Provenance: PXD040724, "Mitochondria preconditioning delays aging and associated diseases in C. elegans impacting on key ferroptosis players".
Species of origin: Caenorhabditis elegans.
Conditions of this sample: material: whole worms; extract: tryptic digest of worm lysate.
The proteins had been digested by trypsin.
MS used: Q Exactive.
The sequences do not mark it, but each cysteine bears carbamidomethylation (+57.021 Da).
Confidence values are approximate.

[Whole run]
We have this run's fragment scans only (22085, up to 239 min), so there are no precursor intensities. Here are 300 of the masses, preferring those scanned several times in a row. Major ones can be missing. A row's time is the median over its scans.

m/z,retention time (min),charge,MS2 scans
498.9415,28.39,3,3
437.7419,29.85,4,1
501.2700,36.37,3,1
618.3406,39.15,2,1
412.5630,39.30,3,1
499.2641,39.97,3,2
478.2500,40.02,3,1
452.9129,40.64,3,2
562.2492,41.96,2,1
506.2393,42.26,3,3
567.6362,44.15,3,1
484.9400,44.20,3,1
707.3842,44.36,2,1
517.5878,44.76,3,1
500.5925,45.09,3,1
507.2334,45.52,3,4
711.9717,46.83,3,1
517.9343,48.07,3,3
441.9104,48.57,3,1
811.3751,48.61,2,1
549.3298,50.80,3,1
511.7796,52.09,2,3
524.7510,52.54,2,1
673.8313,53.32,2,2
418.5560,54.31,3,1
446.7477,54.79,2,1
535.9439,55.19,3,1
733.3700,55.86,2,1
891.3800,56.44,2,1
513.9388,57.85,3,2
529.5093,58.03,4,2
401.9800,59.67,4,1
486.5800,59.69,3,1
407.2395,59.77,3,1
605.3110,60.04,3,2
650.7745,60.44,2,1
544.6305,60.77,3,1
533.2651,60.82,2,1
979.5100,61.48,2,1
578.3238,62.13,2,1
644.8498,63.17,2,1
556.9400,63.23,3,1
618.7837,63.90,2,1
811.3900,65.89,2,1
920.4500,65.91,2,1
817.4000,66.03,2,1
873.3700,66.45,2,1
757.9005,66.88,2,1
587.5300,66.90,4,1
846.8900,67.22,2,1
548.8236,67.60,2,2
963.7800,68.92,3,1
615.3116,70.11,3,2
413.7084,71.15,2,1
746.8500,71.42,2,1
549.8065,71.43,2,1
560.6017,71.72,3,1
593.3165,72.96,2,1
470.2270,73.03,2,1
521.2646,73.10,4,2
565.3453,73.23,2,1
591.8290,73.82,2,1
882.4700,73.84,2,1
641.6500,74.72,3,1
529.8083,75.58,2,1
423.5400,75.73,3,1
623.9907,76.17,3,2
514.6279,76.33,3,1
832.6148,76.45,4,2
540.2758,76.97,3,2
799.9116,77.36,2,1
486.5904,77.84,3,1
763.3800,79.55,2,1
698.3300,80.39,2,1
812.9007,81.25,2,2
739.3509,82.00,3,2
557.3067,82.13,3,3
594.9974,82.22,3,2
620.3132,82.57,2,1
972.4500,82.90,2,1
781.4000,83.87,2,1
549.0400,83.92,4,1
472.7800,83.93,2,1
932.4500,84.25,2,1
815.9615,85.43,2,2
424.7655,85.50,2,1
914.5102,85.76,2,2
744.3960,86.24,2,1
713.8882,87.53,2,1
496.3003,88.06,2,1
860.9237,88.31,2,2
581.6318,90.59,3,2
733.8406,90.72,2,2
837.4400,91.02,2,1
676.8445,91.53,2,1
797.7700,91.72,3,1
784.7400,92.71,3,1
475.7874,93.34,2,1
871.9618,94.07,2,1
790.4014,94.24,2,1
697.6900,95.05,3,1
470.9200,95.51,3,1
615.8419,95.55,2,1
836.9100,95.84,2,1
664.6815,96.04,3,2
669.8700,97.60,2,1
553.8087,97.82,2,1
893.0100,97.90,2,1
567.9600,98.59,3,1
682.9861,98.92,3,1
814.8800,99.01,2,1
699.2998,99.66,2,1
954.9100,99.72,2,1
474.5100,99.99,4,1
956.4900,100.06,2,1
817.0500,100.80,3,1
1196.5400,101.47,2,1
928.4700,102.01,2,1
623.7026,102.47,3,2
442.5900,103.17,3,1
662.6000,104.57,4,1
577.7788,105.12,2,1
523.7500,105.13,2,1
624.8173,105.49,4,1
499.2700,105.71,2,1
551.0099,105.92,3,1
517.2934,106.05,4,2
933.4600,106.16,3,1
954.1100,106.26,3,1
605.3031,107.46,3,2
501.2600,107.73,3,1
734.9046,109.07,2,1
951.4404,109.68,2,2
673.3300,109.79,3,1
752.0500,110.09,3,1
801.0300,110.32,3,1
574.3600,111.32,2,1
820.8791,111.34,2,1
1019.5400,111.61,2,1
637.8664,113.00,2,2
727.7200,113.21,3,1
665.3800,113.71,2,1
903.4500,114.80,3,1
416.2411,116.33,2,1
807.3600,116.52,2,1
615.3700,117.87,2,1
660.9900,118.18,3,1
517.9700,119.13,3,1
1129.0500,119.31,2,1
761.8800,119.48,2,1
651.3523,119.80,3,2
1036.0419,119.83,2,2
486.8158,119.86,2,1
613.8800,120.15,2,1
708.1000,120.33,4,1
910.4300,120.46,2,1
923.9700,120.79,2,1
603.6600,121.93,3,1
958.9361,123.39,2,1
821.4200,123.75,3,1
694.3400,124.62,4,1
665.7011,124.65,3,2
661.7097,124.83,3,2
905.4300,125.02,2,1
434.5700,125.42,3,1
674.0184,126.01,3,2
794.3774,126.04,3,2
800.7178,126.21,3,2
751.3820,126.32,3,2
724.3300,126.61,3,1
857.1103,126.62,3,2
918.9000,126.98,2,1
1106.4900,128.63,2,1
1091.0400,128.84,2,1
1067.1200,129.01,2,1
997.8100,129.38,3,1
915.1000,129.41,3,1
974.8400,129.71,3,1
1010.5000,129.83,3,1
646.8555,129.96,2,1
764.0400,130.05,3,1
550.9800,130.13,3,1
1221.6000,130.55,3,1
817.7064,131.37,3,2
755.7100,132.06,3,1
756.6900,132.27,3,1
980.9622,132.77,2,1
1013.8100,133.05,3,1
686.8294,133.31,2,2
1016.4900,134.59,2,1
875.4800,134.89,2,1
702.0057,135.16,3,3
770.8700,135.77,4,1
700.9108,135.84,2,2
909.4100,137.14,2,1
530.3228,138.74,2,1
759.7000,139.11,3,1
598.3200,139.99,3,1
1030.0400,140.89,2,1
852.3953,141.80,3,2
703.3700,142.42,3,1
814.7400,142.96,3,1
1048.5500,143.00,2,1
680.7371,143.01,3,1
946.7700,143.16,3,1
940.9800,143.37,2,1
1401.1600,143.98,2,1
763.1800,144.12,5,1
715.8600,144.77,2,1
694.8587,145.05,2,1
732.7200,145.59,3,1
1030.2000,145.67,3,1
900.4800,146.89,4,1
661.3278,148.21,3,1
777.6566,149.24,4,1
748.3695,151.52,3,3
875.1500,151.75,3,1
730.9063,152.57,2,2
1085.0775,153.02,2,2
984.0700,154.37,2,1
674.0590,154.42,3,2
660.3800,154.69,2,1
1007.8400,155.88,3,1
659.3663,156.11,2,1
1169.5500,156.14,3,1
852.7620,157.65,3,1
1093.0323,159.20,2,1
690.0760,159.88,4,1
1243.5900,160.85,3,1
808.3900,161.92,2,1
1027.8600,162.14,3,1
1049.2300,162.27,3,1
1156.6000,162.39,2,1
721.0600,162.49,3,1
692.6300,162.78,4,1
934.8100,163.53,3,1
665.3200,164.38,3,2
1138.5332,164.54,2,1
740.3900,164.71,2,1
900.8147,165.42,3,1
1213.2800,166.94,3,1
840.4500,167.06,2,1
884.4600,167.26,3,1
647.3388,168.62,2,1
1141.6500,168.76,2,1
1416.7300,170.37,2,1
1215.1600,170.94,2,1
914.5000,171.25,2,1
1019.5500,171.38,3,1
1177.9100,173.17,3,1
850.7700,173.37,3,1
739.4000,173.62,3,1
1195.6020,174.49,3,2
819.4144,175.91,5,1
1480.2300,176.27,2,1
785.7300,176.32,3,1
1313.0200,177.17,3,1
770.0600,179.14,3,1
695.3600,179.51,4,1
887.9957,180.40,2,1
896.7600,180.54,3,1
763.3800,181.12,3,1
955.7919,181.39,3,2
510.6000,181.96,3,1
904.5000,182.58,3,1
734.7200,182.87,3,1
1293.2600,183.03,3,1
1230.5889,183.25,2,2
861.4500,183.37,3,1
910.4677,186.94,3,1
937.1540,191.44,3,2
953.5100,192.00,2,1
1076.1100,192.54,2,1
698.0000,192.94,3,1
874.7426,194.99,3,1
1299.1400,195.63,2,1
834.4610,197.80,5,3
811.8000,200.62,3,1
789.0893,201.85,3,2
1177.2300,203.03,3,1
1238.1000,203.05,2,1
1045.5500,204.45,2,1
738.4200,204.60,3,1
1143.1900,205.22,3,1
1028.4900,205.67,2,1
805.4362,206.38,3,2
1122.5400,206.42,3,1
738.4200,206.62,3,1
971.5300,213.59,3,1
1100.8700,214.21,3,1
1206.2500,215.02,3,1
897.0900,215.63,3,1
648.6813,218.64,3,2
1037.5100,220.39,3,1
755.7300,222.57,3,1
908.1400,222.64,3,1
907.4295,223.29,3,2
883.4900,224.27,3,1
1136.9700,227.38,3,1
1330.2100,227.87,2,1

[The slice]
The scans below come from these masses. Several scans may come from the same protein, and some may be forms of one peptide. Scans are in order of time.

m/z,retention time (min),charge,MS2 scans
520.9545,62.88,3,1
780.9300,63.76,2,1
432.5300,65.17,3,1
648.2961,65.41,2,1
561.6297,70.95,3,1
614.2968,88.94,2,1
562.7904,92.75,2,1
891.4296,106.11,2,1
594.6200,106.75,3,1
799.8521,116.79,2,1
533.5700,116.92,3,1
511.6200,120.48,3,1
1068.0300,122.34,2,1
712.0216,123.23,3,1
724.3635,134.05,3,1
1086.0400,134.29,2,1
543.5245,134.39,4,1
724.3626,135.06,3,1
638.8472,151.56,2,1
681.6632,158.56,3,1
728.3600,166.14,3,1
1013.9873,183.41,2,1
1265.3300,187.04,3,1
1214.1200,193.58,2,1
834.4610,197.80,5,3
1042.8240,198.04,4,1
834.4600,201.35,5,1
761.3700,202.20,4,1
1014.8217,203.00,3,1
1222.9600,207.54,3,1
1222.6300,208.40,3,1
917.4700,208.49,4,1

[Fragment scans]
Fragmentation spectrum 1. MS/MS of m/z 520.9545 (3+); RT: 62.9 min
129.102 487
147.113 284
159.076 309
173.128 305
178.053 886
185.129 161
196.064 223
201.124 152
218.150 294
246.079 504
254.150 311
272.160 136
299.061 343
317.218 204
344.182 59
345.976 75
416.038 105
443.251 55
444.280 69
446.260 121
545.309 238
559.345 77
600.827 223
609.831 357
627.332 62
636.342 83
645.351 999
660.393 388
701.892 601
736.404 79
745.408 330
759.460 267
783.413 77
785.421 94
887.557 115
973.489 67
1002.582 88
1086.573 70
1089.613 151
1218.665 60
Top candidate: ASLAESDKVTLEVAK [secure]
Peak annotations: 129.102: y(1)-H2O; 147.113: y(1); 159.076: b(2); 185.129: LA internal; 201.124: y(2)-NH3; 218.150: y(2); 254.150: b(3)-H2O; 272.160: b(3); 317.218: y(3); 344.182: TLE internal; 443.251: VTLE internal; 444.280: y(8)(2+); 446.260: y(4); 545.309: y(10)(2+); 559.345: y(5); 600.827: y(11)-H2O(2+); 609.831: y(11)(2+); 636.342: y(12)-H2O(2+); 645.351: y(12)(2+); 660.393: y(6); 701.892: y(13)(2+); 736.404: y(14)-H2O(2+); 745.408: y(14)(2+); 759.460: y(7); 887.557: y(8); 1002.582: y(9); 1089.613: y(10); 1218.665: y(11)

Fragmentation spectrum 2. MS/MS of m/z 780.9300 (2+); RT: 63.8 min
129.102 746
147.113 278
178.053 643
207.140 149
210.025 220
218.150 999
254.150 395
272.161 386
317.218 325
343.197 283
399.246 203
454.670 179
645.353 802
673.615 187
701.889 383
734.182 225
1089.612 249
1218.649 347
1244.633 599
The same neutral mass as scan 1, at another charge. Shared peaks include scan 1's b(3), y(1), y(2), y(3), y(10), y(11), y(12)(2+) and y(13)(2+).
Top candidate: ASLAESDKVTLEVAK [secure]
Peak annotations: 129.102: y(1)-H2O; 147.113: y(1); 218.150: y(2); 254.150: b(3)-H2O; 272.161: b(3); 317.218: y(3); 343.197: b(4); 645.353: y(12)(2+); 701.889: y(13)(2+); 1089.612: y(10); 1218.649: y(11); 1244.633: b(12)

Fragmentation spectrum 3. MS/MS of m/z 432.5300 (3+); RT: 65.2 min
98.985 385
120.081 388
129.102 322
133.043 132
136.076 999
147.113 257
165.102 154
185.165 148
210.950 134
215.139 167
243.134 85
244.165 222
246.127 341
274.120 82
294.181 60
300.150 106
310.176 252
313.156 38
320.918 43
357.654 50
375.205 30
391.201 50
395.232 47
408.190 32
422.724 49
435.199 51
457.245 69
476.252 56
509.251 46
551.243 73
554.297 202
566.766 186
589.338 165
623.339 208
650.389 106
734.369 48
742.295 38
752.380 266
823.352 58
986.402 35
Top candidate: YDRFCPFYK [probable]
Peak annotations: 120.081: immonium F; 129.102: y(1)-H2O; 133.043: immonium C(cam); 136.076: immonium Y; 147.113: y(1); 310.176: y(2); 408.190: PFY internal; 435.199: b(3); 457.245: y(3); 509.251: y(7)(2+); 554.297: y(4); 566.766: y(8)(2+); 742.295: b(5)

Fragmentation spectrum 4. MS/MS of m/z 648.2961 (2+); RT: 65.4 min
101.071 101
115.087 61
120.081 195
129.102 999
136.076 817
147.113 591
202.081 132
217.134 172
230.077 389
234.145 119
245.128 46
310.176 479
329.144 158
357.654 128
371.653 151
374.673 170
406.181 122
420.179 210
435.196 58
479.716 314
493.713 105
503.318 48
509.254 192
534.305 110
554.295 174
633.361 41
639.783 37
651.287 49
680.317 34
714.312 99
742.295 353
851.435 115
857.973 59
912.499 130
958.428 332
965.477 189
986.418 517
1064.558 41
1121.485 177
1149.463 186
The same neutral mass as scan 3, in a different charge state and at about the same time. Shared peaks include that scan's b(3), b(5), y(1), y(2), y(4) and y(7)(2+).
Top candidate: YDRFCPFYK [secure]
Peak annotations: 120.081: immonium F; 129.102: y(1)-H2O; 136.076: immonium Y; 147.113: y(1); 217.134: PF-CO internal; 245.128: PF internal; 310.176: y(2); 371.653: b(5)(2+); 420.179: b(6)(2+); 435.196: b(3); 493.713: b(7)(2+); 509.254: y(7)(2+); 554.295: y(4); 639.783: prec-NH3(2+); 742.295: b(5); 958.428: a(7); 986.418: b(7)

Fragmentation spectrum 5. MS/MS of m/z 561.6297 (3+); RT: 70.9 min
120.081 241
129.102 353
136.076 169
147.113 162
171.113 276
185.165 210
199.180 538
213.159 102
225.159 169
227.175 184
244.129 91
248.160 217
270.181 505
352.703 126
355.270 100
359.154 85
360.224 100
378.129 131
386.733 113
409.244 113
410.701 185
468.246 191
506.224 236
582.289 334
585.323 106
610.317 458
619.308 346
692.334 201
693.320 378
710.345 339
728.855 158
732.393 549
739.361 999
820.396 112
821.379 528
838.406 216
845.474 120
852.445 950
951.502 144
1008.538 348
Top candidate: IIKDDFLQQNGYTK [secure]
Peak annotations: 120.081: immonium F; 129.102: y(1)-H2O; 136.076: immonium Y; 147.113: y(1); 199.180: a(2); 227.175: b(2); 244.129: KD internal; 248.160: y(2); 355.270: b(3); 359.154: KDD internal; 378.129: DDF internal; 410.701: y(7)-H2O(2+); 468.246: y(4); 506.224: KDDF internal; 582.289: y(5); 585.323: b(5); 692.334: y(6)-H2O; 693.320: y(6)-NH3; 710.345: y(6); 728.855: y(12)(2+); 732.393: b(6); 820.396: y(7)-H2O; 821.379: y(7)-NH3; 838.406: y(7); 845.474: b(7)
Likely also present: LGVIESYNVK (2+, m/z 561.31): 171.113: b(2); 270.181: b(3); 360.224: y(3); 610.317: y(5); 739.361: y(6); 852.445: y(7); 1008.538: y(9)

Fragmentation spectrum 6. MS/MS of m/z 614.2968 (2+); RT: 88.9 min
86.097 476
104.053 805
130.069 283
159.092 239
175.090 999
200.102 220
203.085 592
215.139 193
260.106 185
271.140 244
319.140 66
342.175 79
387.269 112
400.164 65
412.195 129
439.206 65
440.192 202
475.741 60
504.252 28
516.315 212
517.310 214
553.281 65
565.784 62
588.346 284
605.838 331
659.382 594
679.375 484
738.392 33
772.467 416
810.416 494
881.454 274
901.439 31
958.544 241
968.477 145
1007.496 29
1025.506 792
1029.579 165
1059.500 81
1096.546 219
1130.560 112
Top candidate: MAGSAMYELVR [secure]
Peak annotations: 86.097: immonium L/I; 104.053: immonium M; 175.090: a(2); 203.085: b(2); 260.106: b(3); 387.269: y(3); 400.164: b(5)-H2O; 475.741: y(8)-H2O(2+); 504.252: y(9)-H2O(2+); 516.315: y(4); 679.375: y(5); 810.416: y(6); 881.454: y(7); 968.477: y(8); 1007.496: y(9)-H2O; 1025.506: y(9); 1096.546: y(10)
Likely also present: QAAWLAAGSVVR (2+, m/z 614.84): 200.102: b(2); 271.140: b(3); 517.310: y(5); 588.346: y(6); 659.382: y(7); 772.467: y(8); 958.544: y(9); 1029.579: y(10)

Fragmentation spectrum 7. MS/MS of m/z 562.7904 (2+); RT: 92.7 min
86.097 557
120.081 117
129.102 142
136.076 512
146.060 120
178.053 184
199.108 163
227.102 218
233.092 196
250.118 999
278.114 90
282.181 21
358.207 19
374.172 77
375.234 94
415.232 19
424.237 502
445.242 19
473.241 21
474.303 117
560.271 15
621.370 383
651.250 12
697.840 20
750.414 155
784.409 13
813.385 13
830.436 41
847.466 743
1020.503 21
Top candidate: NYPEFVSLR [secure]
Peak annotations: 86.097: immonium L/I; 120.081: immonium F; 136.076: immonium Y; 199.108: PE-CO internal; 227.102: PE internal; 250.118: a(2); 278.114: b(2); 358.207: y(3)-NH3; 374.172: PEF internal; 375.234: y(3); 415.232: y(7)-H2O(2+); 424.237: y(7)(2+); 473.241: PEFV internal; 474.303: y(4); 560.271: PEFVS internal; 621.370: y(5); 750.414: y(6); 830.436: y(7)-NH3; 847.466: y(7)

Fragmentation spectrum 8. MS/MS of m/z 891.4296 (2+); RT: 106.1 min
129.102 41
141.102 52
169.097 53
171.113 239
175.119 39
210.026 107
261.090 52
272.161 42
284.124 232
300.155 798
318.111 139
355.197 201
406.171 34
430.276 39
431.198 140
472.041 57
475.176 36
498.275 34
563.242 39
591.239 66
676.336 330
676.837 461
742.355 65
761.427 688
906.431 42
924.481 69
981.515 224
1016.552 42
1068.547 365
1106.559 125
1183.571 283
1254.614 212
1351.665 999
Top candidate: LGEMPADSGYPAYLAAR [secure]
Peak annotations: 141.102: PA-CO internal; 169.097: PA internal; 171.113: b(2); 175.119: y(1); 261.090: EM internal; 272.161: a(3); 284.124: PAD internal; 300.155: b(3); 318.111: GEM internal; 430.276: y(4); 431.198: b(4); 591.239: PADSGY internal; 676.336: y(13)(2+); 676.837: y(13)(2+) iso1; 761.427: y(7); 981.515: y(9); 1068.547: y(10); 1183.571: y(11); 1254.614: y(12); 1351.665: y(13)

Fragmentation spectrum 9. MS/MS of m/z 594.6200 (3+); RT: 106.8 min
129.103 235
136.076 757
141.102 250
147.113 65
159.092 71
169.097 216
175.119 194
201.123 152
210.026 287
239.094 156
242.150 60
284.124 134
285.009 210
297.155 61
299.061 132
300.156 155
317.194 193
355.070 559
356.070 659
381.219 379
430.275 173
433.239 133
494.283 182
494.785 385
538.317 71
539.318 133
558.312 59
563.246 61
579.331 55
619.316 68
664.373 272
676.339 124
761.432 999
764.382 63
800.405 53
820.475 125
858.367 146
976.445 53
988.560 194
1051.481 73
Same neutral mass as scan 8, at another charge. Recurring here: scan 8's b(3), y(1), y(4), y(7) and y(13)(2+).
Top candidate: LGEMPADSGYPAYLAAR [secure]
Peak annotations: 136.076: immonium Y; 141.102: PA-CO internal; 169.097: PA internal; 175.119: y(1); 284.124: PAD internal; 300.156: b(3); 317.194: y(3); 381.219: y(7)(2+); 430.275: y(4); 664.373: y(6); 676.339: y(13)(2+); 761.432: y(7); 858.367: b(9)

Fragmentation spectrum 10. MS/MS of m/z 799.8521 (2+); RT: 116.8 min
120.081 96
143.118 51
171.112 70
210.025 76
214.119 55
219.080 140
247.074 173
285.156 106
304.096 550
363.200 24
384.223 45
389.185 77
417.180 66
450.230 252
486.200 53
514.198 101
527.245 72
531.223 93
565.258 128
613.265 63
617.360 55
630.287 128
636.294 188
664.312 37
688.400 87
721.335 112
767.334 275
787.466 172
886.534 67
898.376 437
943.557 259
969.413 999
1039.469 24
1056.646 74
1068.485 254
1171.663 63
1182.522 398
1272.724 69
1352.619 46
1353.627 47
Top candidate: DMGLNVAMMADSTSR [secure]
Peak annotations: 143.118: GL-CO internal; 171.112: GL internal; 214.119: NV internal; 219.080: a(2); 247.074: b(2); 285.156: GLN internal; 304.096: b(3); 363.200: y(3); 384.223: GLNV internal; 389.185: a(4); 417.180: b(4); 450.230: y(4); 514.198: b(5)-NH3; 531.223: b(5); 565.258: y(5); 613.265: b(6)-NH3; 630.287: b(6); 636.294: y(6); 767.334: y(7); 898.376: y(8); 969.413: y(9); 1068.485: y(10); 1182.522: y(11); 1352.619: y(13); 1353.627: y(13) iso1

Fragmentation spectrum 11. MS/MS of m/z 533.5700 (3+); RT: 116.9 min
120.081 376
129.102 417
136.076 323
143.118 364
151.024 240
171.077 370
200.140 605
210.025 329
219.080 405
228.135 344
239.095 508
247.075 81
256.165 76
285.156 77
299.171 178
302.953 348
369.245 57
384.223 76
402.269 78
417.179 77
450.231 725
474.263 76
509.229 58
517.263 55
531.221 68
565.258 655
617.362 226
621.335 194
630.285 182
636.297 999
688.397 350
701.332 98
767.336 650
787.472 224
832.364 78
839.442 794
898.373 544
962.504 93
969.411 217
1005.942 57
The same neutral mass as scan 10, at another charge and at about the same time. The peaks in common include that scan's b(5), b(6), y(4), y(5), y(6), y(7), y(8) and y(9).
Top candidate: DMGLNVAMMADSTSR [secure]
Peak annotations: 200.140: LN-CO internal; 219.080: a(2); 228.135: LN internal; 247.075: b(2); 285.156: GLN internal; 384.223: GLNV internal; 417.179: b(4); 450.231: y(4); 531.221: b(5); 565.258: y(5); 630.285: b(6); 636.297: y(6); 701.332: b(7); 767.336: y(7); 832.364: b(8); 898.373: y(8); 969.411: y(9)
Likely also present: GLSATDLGVVASQAALK (3+, m/z 534.30): 402.269: y(4); 617.362: y(6); 688.397: y(7); 787.472: y(8)

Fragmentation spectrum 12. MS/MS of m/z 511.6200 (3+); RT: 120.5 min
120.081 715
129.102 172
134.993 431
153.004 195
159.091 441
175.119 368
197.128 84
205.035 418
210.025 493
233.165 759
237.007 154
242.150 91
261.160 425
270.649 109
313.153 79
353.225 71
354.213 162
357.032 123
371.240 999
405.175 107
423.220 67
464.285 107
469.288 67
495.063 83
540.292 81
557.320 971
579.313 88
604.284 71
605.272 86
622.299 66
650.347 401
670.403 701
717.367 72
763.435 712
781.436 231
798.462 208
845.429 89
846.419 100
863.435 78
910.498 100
Top candidate: QKFSMLQIWPVR [secure]
Peak annotations: 120.081: b(2)-H2O(2+); 159.091: immonium W; 175.119: y(1); 197.128: PV internal; 242.150: LQ internal; 270.649: y(4)-NH3(2+); 354.213: y(3)-NH3; 371.240: y(3); 423.220: b(7)-H2O(2+); 540.292: y(4)-NH3; 557.320: y(4); 605.272: b(5)-NH3; 622.299: b(5); 670.403: y(5); 781.436: y(6)-NH3; 798.462: y(6); 845.429: b(7)-H2O; 846.419: b(7)-NH3

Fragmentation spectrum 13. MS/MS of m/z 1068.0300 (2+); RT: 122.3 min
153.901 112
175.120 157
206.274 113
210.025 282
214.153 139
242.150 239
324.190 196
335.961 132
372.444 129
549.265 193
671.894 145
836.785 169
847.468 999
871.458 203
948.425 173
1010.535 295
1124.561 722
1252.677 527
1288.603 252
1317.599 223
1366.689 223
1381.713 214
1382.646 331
Top candidate: ALEEFYEKNYPEFVSLR as its M+1 isotope [probable]
Peak annotations: 175.120: y(1); 847.468: y(7); 1010.535: y(8); 1252.677: y(10); 1381.713: y(11)

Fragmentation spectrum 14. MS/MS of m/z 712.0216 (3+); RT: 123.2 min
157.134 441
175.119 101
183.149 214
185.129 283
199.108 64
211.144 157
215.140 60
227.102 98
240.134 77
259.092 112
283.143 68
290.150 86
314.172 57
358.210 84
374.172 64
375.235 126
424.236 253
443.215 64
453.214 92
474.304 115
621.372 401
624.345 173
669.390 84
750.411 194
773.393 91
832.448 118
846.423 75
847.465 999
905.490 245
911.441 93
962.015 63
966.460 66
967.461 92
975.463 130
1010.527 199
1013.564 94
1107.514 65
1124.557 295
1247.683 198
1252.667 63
Relative to scan 7, the neutral mass is about 1009.48 Da heavier. Shared peaks include scan 7's y(3), y(4), y(5), y(6), y(7) and y(7)(2+).
Top candidate: ALEEFYEKNYPEFVSLR [secure]
Peak annotations: 157.134: a(2); 175.119: y(1); 185.129: b(2); 199.108: PE-CO internal; 227.102: PE internal; 259.092: EE internal; 314.172: b(3); 358.210: y(3)-NH3; 374.172: PEF internal; 375.235: y(3); 424.236: y(7)(2+); 443.215: b(4); 474.304: y(4); 621.372: y(5); 750.411: y(6); 846.423: y(13)(2+); 847.465: y(7); 966.460: y(15)-H2O(2+); 975.463: y(15)(2+); 1010.527: y(8); 1252.667: y(10)

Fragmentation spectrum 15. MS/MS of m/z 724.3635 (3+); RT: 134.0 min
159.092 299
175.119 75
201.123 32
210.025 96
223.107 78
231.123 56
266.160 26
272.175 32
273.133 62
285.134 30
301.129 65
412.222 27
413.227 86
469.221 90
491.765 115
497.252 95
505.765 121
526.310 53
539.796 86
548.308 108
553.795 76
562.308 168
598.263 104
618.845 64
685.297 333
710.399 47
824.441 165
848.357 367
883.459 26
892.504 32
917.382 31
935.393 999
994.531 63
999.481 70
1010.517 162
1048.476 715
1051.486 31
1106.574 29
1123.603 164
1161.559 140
Top candidate: KHFPSINWLISYSEYMR [secure]
Peak annotations: 159.092: immonium W; 175.119: y(1); 201.123: SI internal; 266.160: b(2); 273.133: NW-CO internal; 285.134: HF internal; 301.129: NW internal; 412.222: PSIN internal; 413.227: b(3); 469.221: y(3); 497.252: b(8)-NH3(2+); 505.765: b(8)(2+); 553.795: b(9)-NH3(2+); 562.308: b(9)(2+); 598.263: y(4); 618.845: b(10)(2+); 685.297: y(5); 710.399: b(6); 824.441: b(7); 848.357: y(6); 917.382: y(7)-H2O; 935.393: y(7); 1010.517: b(8); 1048.476: y(8); 1106.574: b(9)-NH3; 1123.603: b(9); 1161.559: y(9)

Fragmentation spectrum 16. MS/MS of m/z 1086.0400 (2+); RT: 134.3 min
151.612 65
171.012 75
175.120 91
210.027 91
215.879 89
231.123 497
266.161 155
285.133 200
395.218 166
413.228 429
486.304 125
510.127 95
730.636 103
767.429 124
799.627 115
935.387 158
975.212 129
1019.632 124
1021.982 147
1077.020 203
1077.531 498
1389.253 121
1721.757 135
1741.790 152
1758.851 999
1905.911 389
Same neutral mass as scan 15, at another charge and at about the same time. The peaks in common include scan 15's b(2), b(3), y(1) and y(7).
Top candidate: KHFPSINWLISYSEYMR [probable]
Peak annotations: 175.120: y(1); 266.161: b(2); 285.133: HF internal; 395.218: b(3)-H2O; 413.228: b(3); 935.387: y(7); 1021.982: y(16)(2+); 1077.020: prec-H2O(2+); 1077.531: prec-NH3(2+); 1758.851: y(14); 1905.911: y(15)

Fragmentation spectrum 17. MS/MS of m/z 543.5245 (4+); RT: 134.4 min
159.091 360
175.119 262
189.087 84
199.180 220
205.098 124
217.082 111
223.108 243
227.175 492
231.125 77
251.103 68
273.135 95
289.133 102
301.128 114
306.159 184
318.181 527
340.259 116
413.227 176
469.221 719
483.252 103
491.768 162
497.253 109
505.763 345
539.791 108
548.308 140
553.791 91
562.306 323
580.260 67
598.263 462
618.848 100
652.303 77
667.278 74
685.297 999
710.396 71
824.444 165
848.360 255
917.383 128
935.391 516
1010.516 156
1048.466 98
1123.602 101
Same neutral mass as scan 15, in a different charge state and at about the same time. Shared peaks include scan 15's b(10)(2+), y(1), y(3), y(4), y(5), y(6), y(7) and y(8).
Top candidate: KHFPSINWLISYSEYMR [secure]
Peak annotations: 159.091: immonium W; 175.119: y(1); 189.087: SE-CO internal; 199.180: LI-CO internal; 217.082: SE internal; 223.108: SY-CO internal; 227.175: LI internal; 251.103: SY internal; 273.135: NW-CO internal; 289.133: y(2)-NH3; 301.128: NW internal; 306.159: y(2); 413.227: b(3); 469.221: y(3); 497.253: b(8)-NH3(2+); 505.763: b(8)(2+); 553.791: b(9)-NH3(2+); 562.306: b(9)(2+); 580.260: y(4)-H2O; 598.263: y(4); 618.848: b(10)(2+); 685.297: y(5); 710.396: b(6); 824.444: b(7); 848.360: y(6); 917.383: y(7)-H2O; 935.391: y(7); 1010.516: b(8); 1048.466: y(8); 1123.602: b(9)

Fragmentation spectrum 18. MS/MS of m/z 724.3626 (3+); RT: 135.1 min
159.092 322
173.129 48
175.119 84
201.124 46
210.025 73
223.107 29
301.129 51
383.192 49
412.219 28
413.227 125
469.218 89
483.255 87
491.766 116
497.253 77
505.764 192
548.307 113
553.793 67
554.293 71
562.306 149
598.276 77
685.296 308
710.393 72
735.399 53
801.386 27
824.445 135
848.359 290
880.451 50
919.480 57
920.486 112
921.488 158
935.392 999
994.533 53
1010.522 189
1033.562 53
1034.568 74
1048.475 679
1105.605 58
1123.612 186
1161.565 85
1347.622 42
The same neutral mass as scan 16, at another charge. Shared peaks include that scan's b(3), y(1) and y(7).
Top candidate: KHFPSINWLISYSEYMR [secure]
Peak annotations: 159.092: immonium W; 173.129: SI-CO internal; 175.119: y(1); 201.124: SI internal; 301.129: NW internal; 412.219: PSIN internal; 413.227: b(3); 469.218: y(3); 497.253: b(8)-NH3(2+); 505.764: b(8)(2+); 553.793: b(9)-NH3(2+); 554.293: b(9)-NH3(2+) iso1; 562.306: b(9)(2+); 598.276: y(4); 685.296: y(5); 710.393: b(6); 824.445: b(7); 848.359: y(6); 935.392: y(7); 1010.522: b(8); 1048.475: y(8); 1105.605: b(9)-H2O; 1123.612: b(9); 1161.565: y(9); 1347.622: y(10)

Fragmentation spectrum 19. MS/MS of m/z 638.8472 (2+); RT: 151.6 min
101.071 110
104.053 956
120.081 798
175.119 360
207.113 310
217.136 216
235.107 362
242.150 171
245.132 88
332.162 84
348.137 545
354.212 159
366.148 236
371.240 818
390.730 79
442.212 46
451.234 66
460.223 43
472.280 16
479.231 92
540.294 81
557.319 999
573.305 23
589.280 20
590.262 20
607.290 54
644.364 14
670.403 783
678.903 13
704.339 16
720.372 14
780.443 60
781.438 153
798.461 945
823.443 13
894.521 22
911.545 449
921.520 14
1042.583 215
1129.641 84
Relative to scan 12, this peptide measures about 256.16 Da lighter. Recurring here: scan 12's y(1), y(3), y(4), y(5) and y(6). Moved by the same mass: scan 12's b(5) to 366.148 (b(3) here).
Top candidate: FSMLQIWPVR [secure]
Peak annotations: 101.071: immonium Q; 104.053: immonium M; 120.081: immonium F; 175.119: y(1); 207.113: a(2); 217.136: ML-CO internal; 235.107: b(2); 242.150: LQ internal; 245.132: ML internal; 332.162: SML internal; 348.137: b(3)-H2O; 354.212: y(3)-NH3; 366.148: b(3); 371.240: y(3); 451.234: a(4); 460.223: SMLQ internal; 479.231: b(4); 540.294: y(4)-NH3; 557.319: y(4); 589.280: b(5)-H2O; 590.262: b(5)-NH3; 607.290: b(5); 670.403: y(5); 720.372: b(6); 781.438: y(6)-NH3; 798.461: y(6); 894.521: y(7)-NH3; 911.545: y(7); 1042.583: y(8)

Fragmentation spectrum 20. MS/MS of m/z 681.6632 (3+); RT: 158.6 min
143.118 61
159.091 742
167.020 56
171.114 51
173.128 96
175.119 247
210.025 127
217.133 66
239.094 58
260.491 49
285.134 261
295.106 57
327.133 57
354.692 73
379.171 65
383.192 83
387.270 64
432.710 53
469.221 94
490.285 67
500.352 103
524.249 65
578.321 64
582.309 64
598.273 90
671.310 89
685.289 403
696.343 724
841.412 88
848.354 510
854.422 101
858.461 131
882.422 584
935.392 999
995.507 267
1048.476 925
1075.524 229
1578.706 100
Relative to scan 16, the neutral mass is about 128.10 Da lighter. Recurring here: scan 16's y(1) and y(7). Shifted by that mass: that scan's b(3) to 285.134 (b(2) here).
Top candidate: HFPSINWLISYSEYMR [secure]
Peak annotations: 159.091: immonium W; 175.119: y(1); 285.134: b(2); 432.710: b(7)-H2O(2+); 469.221: b(4); 582.309: b(5); 598.273: y(4); 685.289: y(5); 696.343: b(6); 848.354: y(6); 882.422: b(7); 935.392: y(7); 995.507: b(8); 1048.476: y(8)

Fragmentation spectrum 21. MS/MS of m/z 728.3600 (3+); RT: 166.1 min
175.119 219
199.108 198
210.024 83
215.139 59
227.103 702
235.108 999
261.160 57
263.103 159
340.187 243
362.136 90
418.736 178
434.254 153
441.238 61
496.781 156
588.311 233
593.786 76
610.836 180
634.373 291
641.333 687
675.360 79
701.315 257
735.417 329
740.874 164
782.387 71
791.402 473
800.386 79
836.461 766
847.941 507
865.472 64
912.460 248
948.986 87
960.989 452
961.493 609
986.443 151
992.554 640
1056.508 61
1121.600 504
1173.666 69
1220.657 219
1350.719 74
Top candidate: DFPELTMEVEGVTTSIMKR [secure]
Peak annotations: 175.119: y(1); 199.108: PE-CO internal; 215.139: LT internal; 227.103: PE internal; 235.108: a(2); 263.103: b(2); 340.187: PEL internal; 362.136: TME internal; 418.736: y(7)(2+); 434.254: y(3); 496.781: y(9)(2+); 610.836: y(11)(2+); 634.373: y(5); 675.360: y(12)(2+); 701.315: PELTME internal; 735.417: y(6); 740.874: y(13)(2+); 782.387: y(14)-H2O(2+); 791.402: y(14)(2+); 836.461: y(7); 847.941: y(15)(2+); 912.460: y(16)(2+); 960.989: y(17)(2+); 961.493: y(17)(2+) iso1; 992.554: y(9); 1121.600: y(10); 1220.657: y(11)

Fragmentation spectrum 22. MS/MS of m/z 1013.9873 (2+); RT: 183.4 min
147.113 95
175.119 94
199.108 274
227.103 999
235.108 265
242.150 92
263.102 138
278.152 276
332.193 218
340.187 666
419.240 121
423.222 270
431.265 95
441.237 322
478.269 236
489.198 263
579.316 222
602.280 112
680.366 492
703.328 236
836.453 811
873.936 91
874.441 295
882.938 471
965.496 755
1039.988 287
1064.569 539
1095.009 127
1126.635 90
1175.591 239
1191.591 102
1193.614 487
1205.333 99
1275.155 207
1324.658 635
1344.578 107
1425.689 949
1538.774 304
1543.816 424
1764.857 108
Compared with scan 21, this peptide measures about 156.10 Da lighter. Recurring here: that scan's b(2). Moved by the same mass: scan 21's y(3) to 278.152 (y(2) here), y(5) to 478.269 (y(4) here), y(6) to 579.316 (y(5) here), y(7) to 680.366 (y(6) here), y(9) to 836.453 (y(8) here).
Top candidate: DFPELTMEVEGVTTSIMK [secure]
Peak annotations: 147.113: y(1); 199.108: PE-CO internal; 227.103: PE internal; 235.108: a(2); 263.102: b(2); 278.152: y(2); 340.187: PEL internal; 478.269: y(4); 489.198: b(4); 579.316: y(5); 602.280: b(5); 680.366: y(6); 703.328: b(6); 836.453: y(8); 873.936: y(16)-H2O(2+); 882.938: y(16)(2+); 965.496: y(9); 1064.569: y(10); 1175.591: y(11)-H2O; 1193.614: y(11); 1324.658: y(12); 1425.689: y(13); 1538.774: y(14); 1764.857: y(16)

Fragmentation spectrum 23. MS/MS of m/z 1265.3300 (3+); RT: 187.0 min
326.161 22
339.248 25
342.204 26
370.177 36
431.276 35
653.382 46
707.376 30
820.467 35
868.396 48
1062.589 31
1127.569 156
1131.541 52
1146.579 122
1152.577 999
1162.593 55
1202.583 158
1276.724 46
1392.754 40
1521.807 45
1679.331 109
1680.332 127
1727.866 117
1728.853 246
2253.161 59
Top candidate: ILLPPSACGTITFVAPSGQYTVEDTLLELEFAGRK [probable]
Peak annotations: 431.276: y(4); 707.376: y(6); 820.467: y(7); 1062.589: y(9); 1162.593: y(21)(2+); 1276.724: y(11); 1679.331: y(31)(2+); 1727.866: y(32)(2+); 2253.161: y(20)

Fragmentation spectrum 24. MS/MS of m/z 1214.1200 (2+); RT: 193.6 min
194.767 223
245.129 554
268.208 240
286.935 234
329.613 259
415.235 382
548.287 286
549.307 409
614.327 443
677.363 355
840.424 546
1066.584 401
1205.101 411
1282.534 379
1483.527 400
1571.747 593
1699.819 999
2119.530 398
Top candidate: ITWNVIKDSMGDLIYQLSAMK as its M+1 isotope [probable]
Peak annotations: 549.307: y(5); 614.327: b(5); 677.363: y(6); 840.424: y(7); 1066.584: y(9); 1205.101: prec-NH3(2+); 1571.747: y(14); 1699.819: y(15)

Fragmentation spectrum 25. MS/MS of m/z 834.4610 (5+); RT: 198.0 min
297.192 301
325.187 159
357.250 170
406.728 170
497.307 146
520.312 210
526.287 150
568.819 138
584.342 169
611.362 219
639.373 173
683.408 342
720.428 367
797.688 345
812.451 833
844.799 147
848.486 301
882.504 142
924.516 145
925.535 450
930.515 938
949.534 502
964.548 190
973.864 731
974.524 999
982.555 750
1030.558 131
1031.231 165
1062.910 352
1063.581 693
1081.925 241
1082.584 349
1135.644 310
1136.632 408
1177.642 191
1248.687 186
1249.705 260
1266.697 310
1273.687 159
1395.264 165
Top candidate: TGKPLSVELGPGIMGSIFDGIQRPLKDIADITQSIYIPK [probable]
Peak annotations: 325.187: LGPG internal; 357.250: y(3); 406.728: b(8)(2+); 497.307: b(5); 520.312: y(4); 526.287: PLSVE internal; 568.819: b(12)(2+); 584.342: b(6); 639.373: PLSVEL internal; 683.408: b(7); 720.428: y(6); 812.451: b(8); 848.486: y(7); 925.535: b(9); 949.534: y(8); 964.548: b(10)-H2O; 973.864: y(26)(3+); 982.555: b(10); 1030.558: y(28)(3+); 1062.910: y(29)(3+); 1081.925: y(30)(3+); 1136.632: b(12); 1177.642: y(10); 1248.687: y(11); 1249.705: b(13); 1273.687: b(25)-H2O(2+); 1395.264: b(27)-H2O(2+)

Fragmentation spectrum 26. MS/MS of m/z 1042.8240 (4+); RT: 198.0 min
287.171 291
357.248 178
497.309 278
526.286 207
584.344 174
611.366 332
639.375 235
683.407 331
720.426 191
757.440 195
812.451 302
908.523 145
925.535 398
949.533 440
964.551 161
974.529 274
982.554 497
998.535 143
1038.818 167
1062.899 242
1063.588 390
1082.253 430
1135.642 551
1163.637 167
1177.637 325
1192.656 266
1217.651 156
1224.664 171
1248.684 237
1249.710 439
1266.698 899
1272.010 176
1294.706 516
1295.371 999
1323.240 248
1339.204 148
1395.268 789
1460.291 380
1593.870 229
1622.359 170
Same neutral mass as scan 25, at another charge and at about the same time. The peaks in common include that scan's b(10), b(13), y(3), y(6), y(8), y(10), y(11) and y(29)(3+).
Top candidate: TGKPLSVELGPGIMGSIFDGIQRPLKDIADITQSIYIPK [probable]
Peak annotations: 287.171: b(3); 357.248: y(3); 497.309: b(5); 526.286: PLSVE internal; 584.344: b(6); 639.375: PLSVEL internal; 683.407: b(7); 720.426: y(6); 812.451: b(8); 908.523: b(9)-NH3; 925.535: b(9); 949.533: y(8); 964.551: b(10)-H2O; 982.554: b(10); 1062.899: y(29)(3+); 1177.637: y(10); 1192.656: y(21)(2+); 1217.651: b(24)-NH3(2+); 1224.664: y(34)(3+); 1248.684: y(11); 1249.710: b(13); 1294.706: y(36)(3+); 1395.268: b(27)-H2O(2+); 1460.291: y(26)(2+); 1593.870: y(29)(2+); 1622.359: y(30)(2+)

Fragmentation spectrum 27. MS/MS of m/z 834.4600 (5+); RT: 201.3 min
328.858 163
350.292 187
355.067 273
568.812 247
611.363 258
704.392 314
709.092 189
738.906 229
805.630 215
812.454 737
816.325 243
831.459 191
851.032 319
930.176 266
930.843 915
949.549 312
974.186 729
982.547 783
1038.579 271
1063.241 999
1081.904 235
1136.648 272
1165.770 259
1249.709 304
The same neutral mass as scan 26, at another charge, but 3 min later. Shared peaks include scan 26's b(8), b(10), b(13) and y(8).
Top candidate: TGKPLSVELGPGIMGSIFDGIQRPLKDIADITQSIYIPK [uncertain]
Peak annotations: 568.812: b(12)(2+); 738.906: y(13)(2+); 812.454: b(8); 831.459: y(7)-NH3; 930.176: y(25)(3+); 949.549: y(8); 974.186: b(28)(3+); 982.547: b(10); 1081.904: y(30)(3+); 1136.648: b(12); 1249.709: b(13)

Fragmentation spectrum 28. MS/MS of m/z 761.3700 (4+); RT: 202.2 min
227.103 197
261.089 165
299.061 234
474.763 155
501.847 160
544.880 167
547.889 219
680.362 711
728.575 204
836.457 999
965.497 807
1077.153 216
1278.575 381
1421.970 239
Against scan 22, the neutral mass is about 1015.49 Da heavier. Shared peaks include scan 22's y(6), y(8) and y(9). Shifted by that mass: scan 22's b(2) to 1278.575 (b(11) here).
Top candidate: GNEMSEVLRDFPELTMEVEGVTTSIMK [uncertain]
Peak annotations: 227.103: PE internal; 261.089: EM internal; 680.362: y(6); 836.457: y(8); 965.497: y(9); 1278.575: b(11)

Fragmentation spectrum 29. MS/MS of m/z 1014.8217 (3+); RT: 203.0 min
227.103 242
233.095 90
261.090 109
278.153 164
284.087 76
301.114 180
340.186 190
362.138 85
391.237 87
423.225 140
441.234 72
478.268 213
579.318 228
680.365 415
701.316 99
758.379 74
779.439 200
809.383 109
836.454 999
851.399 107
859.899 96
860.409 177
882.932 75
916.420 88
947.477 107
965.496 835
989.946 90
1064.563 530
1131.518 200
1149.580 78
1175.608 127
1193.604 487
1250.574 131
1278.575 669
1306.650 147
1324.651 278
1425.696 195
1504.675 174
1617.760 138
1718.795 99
Relative to scan 22, this peptide measures about 1015.48 Da heavier. Shared peaks include that scan's y(6), y(8), y(9), y(10), y(11), y(12), y(13) and y(16)(2+). Shifted by that mass: that scan's b(2) to 1278.575 (b(11) here), b(4) to 1504.675 (b(13) here), b(5) to 1617.760 (b(14) here), b(6) to 1718.795 (b(15) here).
Top candidate: GNEMSEVLRDFPELTMEVEGVTTSIMK [secure]
Peak annotations: 227.103: PE internal; 233.095: TM internal; 261.090: EM internal; 278.153: y(2); 284.087: b(3)-NH3; 301.114: b(3); 340.186: PEL internal; 362.138: TME internal; 391.237: y(3); 441.234: PELT internal; 478.268: y(4); 579.318: y(5); 680.365: y(6); 701.316: PELTME internal; 779.439: y(7); 809.383: b(14)(2+); 836.454: y(8); 851.399: b(15)-NH3(2+); 859.899: b(15)(2+); 882.932: y(16)(2+); 916.420: b(16)-H2O(2+); 947.477: y(9)-H2O; 965.496: y(9); 989.946: b(17)(2+); 1064.563: y(10); 1131.518: b(10); 1175.608: y(11)-H2O; 1193.604: y(11); 1250.574: a(11); 1278.575: b(11); 1306.650: y(12)-H2O; 1324.651: y(12); 1425.696: y(13); 1504.675: b(13); 1617.760: b(14); 1718.795: b(15)

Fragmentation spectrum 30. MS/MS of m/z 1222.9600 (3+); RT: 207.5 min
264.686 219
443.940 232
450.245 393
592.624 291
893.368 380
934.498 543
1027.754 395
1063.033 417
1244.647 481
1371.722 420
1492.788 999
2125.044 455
Top candidate: ILLPPSACGTITFVAPSGQYTVEDTLLELEFAGR as its M+1 isotope [uncertain]
Peak annotations: 450.245: y(4); 934.498: y(8); 1063.033: y(19)(2+); 1371.722: b(13); 2125.044: y(19)

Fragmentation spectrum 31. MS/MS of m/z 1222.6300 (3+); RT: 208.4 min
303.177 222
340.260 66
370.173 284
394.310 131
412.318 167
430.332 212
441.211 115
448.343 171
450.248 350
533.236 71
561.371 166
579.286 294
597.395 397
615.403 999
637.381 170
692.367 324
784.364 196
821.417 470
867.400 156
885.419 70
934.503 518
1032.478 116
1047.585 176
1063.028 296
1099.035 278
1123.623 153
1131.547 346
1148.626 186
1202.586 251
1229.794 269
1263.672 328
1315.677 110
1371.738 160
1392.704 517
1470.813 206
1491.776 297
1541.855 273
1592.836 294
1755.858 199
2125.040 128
Against scan 23, this peptide measures about 128.10 Da lighter. Moved by the same mass: that scan's y(4) to 303.177 (y(3) here), y(6) to 579.286 (y(5) here), y(7) to 692.367 (y(6) here), y(9) to 934.503 (y(8) here), y(11) to 1148.626 (y(10) here).
Top candidate: ILLPPSACGTITFVAPSGQYTVEDTLLELEFAGR [secure]
Peak annotations: 303.177: y(3); 340.260: b(3); 370.173: PSGQ internal; 450.248: y(4); 533.236: PSGQY internal; 579.286: y(5); 692.367: y(6); 821.417: y(7); 934.503: y(8); 1047.585: y(9); 1063.028: y(19)(2+); 1123.623: b(11); 1148.626: y(10); 1263.672: y(11); 1371.738: b(13); 1392.704: y(12); 1470.813: b(14); 1491.776: y(13); 1541.855: b(15); 1592.836: y(14); 1755.858: y(15); 2125.040: y(19)

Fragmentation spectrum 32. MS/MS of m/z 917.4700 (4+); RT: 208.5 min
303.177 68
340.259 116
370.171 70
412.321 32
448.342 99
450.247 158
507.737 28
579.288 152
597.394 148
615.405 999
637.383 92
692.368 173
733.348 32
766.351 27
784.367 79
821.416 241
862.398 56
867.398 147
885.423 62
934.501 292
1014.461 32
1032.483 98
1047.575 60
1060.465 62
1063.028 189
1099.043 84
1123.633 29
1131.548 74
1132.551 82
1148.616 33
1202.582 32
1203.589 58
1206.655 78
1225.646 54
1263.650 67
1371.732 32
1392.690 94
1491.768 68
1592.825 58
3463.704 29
Top candidate: ILLPPSACGTITFVAPSGQYTVEDTLLELEFAGR as its M+1 isotope [probable]; alternatively ILLPPSACGTITFVAPSGQ(+0.98)YTVEDTLLELEFAGR [outside chance]
A deamidated peptide is hard to tell from a heavier isotope of the unmodified one.
Peak annotations (first sequence): 303.177: y(3); 340.259: b(3); 370.171: PSGQ internal; 450.247: y(4); 579.288: y(5); 692.368: y(6); 821.416: y(7); 934.501: y(8); 1047.575: y(9); 1063.028: y(19)(2+); 1123.633: b(11); 1148.616: y(10); 1206.655: b(12)-H2O; 1263.650: y(11); 1371.732: b(13); 1392.690: y(12); 1491.768: y(13); 1592.825: y(14)

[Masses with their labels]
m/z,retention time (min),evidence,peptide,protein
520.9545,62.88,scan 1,ASLAESDKVTLEVAK,vha-13
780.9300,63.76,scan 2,ASLAESDKVTLEVAK,vha-13
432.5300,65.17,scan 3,YDRFCPFYK,vha-13
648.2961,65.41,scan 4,YDRFCPFYK,vha-13
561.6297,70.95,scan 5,IIKDDFLQQNGYTK,vha-13
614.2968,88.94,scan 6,MAGSAMYELVR,vha-13
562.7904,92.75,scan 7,NYPEFVSLR,vha-13
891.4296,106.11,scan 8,LGEMPADSGYPAYLAAR,vha-13
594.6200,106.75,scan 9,LGEMPADSGYPAYLAAR,vha-13
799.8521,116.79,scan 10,DMGLNVAMMADSTSR,vha-13
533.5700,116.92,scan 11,DMGLNVAMMADSTSR,vha-13
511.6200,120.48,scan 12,QKFSMLQIWPVR,vha-13
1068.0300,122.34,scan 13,ALEEFYEKNYPEFVSLR as its M+1 isotope,vha-13
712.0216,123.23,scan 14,ALEEFYEKNYPEFVSLR,vha-13
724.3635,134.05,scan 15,KHFPSINWLISYSEYMR,vha-13
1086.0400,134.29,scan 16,KHFPSINWLISYSEYMR,vha-13
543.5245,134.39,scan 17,KHFPSINWLISYSEYMR,vha-13
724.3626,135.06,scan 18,KHFPSINWLISYSEYMR,vha-13
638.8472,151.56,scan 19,FSMLQIWPVR,vha-13
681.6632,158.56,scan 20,HFPSINWLISYSEYMR,vha-13
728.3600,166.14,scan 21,DFPELTMEVEGVTTSIMKR,vha-13
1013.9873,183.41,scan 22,DFPELTMEVEGVTTSIMK,vha-13
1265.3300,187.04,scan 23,ILLPPSACGTITFVAPSGQYTVEDTLLELEFAGRK,vha-13
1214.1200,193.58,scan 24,ITWNVIKDSMGDLIYQLSAMK as its M+1 isotope,vha-13
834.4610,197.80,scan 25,TGKPLSVELGPGIMGSIFDGIQRPLKDIADITQSIYIPK,vha-13
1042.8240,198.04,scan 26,TGKPLSVELGPGIMGSIFDGIQRPLKDIADITQSIYIPK,vha-13
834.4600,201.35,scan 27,TGKPLSVELGPGIMGSIFDGIQRPLKDIADITQSIYIPK (uncertain),"vha-13, if the peptide is right"
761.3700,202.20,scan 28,GNEMSEVLRDFPELTMEVEGVTTSIMK (uncertain),"vha-13, if the peptide is right"
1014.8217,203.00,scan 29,GNEMSEVLRDFPELTMEVEGVTTSIMK,vha-13
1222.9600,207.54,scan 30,ILLPPSACGTITFVAPSGQYTVEDTLLELEFAGR as its M+1 isotope (uncertain),"vha-13, if the peptide is right"
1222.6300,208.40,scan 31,ILLPPSACGTITFVAPSGQYTVEDTLLELEFAGR,vha-13
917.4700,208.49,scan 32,ILLPPSACGTITFVAPSGQYTVEDTLLELEFAGR as its M+1 isotope,vha-13

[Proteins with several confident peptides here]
- Scans 1, 2, 3, 4, 5, 6, 7, 8, 9, 10, 11, 12, 13, 14, 15, 16, 17, 18, 19, 20, 21, 22, 23, 24, 25, 26, 29, 31 and 32: 19 peptides of V-type proton ATPase catalytic subunit A (vha-13, Q9XW92). These scans cover residues 23-33, 71-109, 155-201, 270-297, 328-342, 354-370, 432-465, 488-525 and 554-574 of its 606 residues. Scans 27, 28 and 30 may belong here too.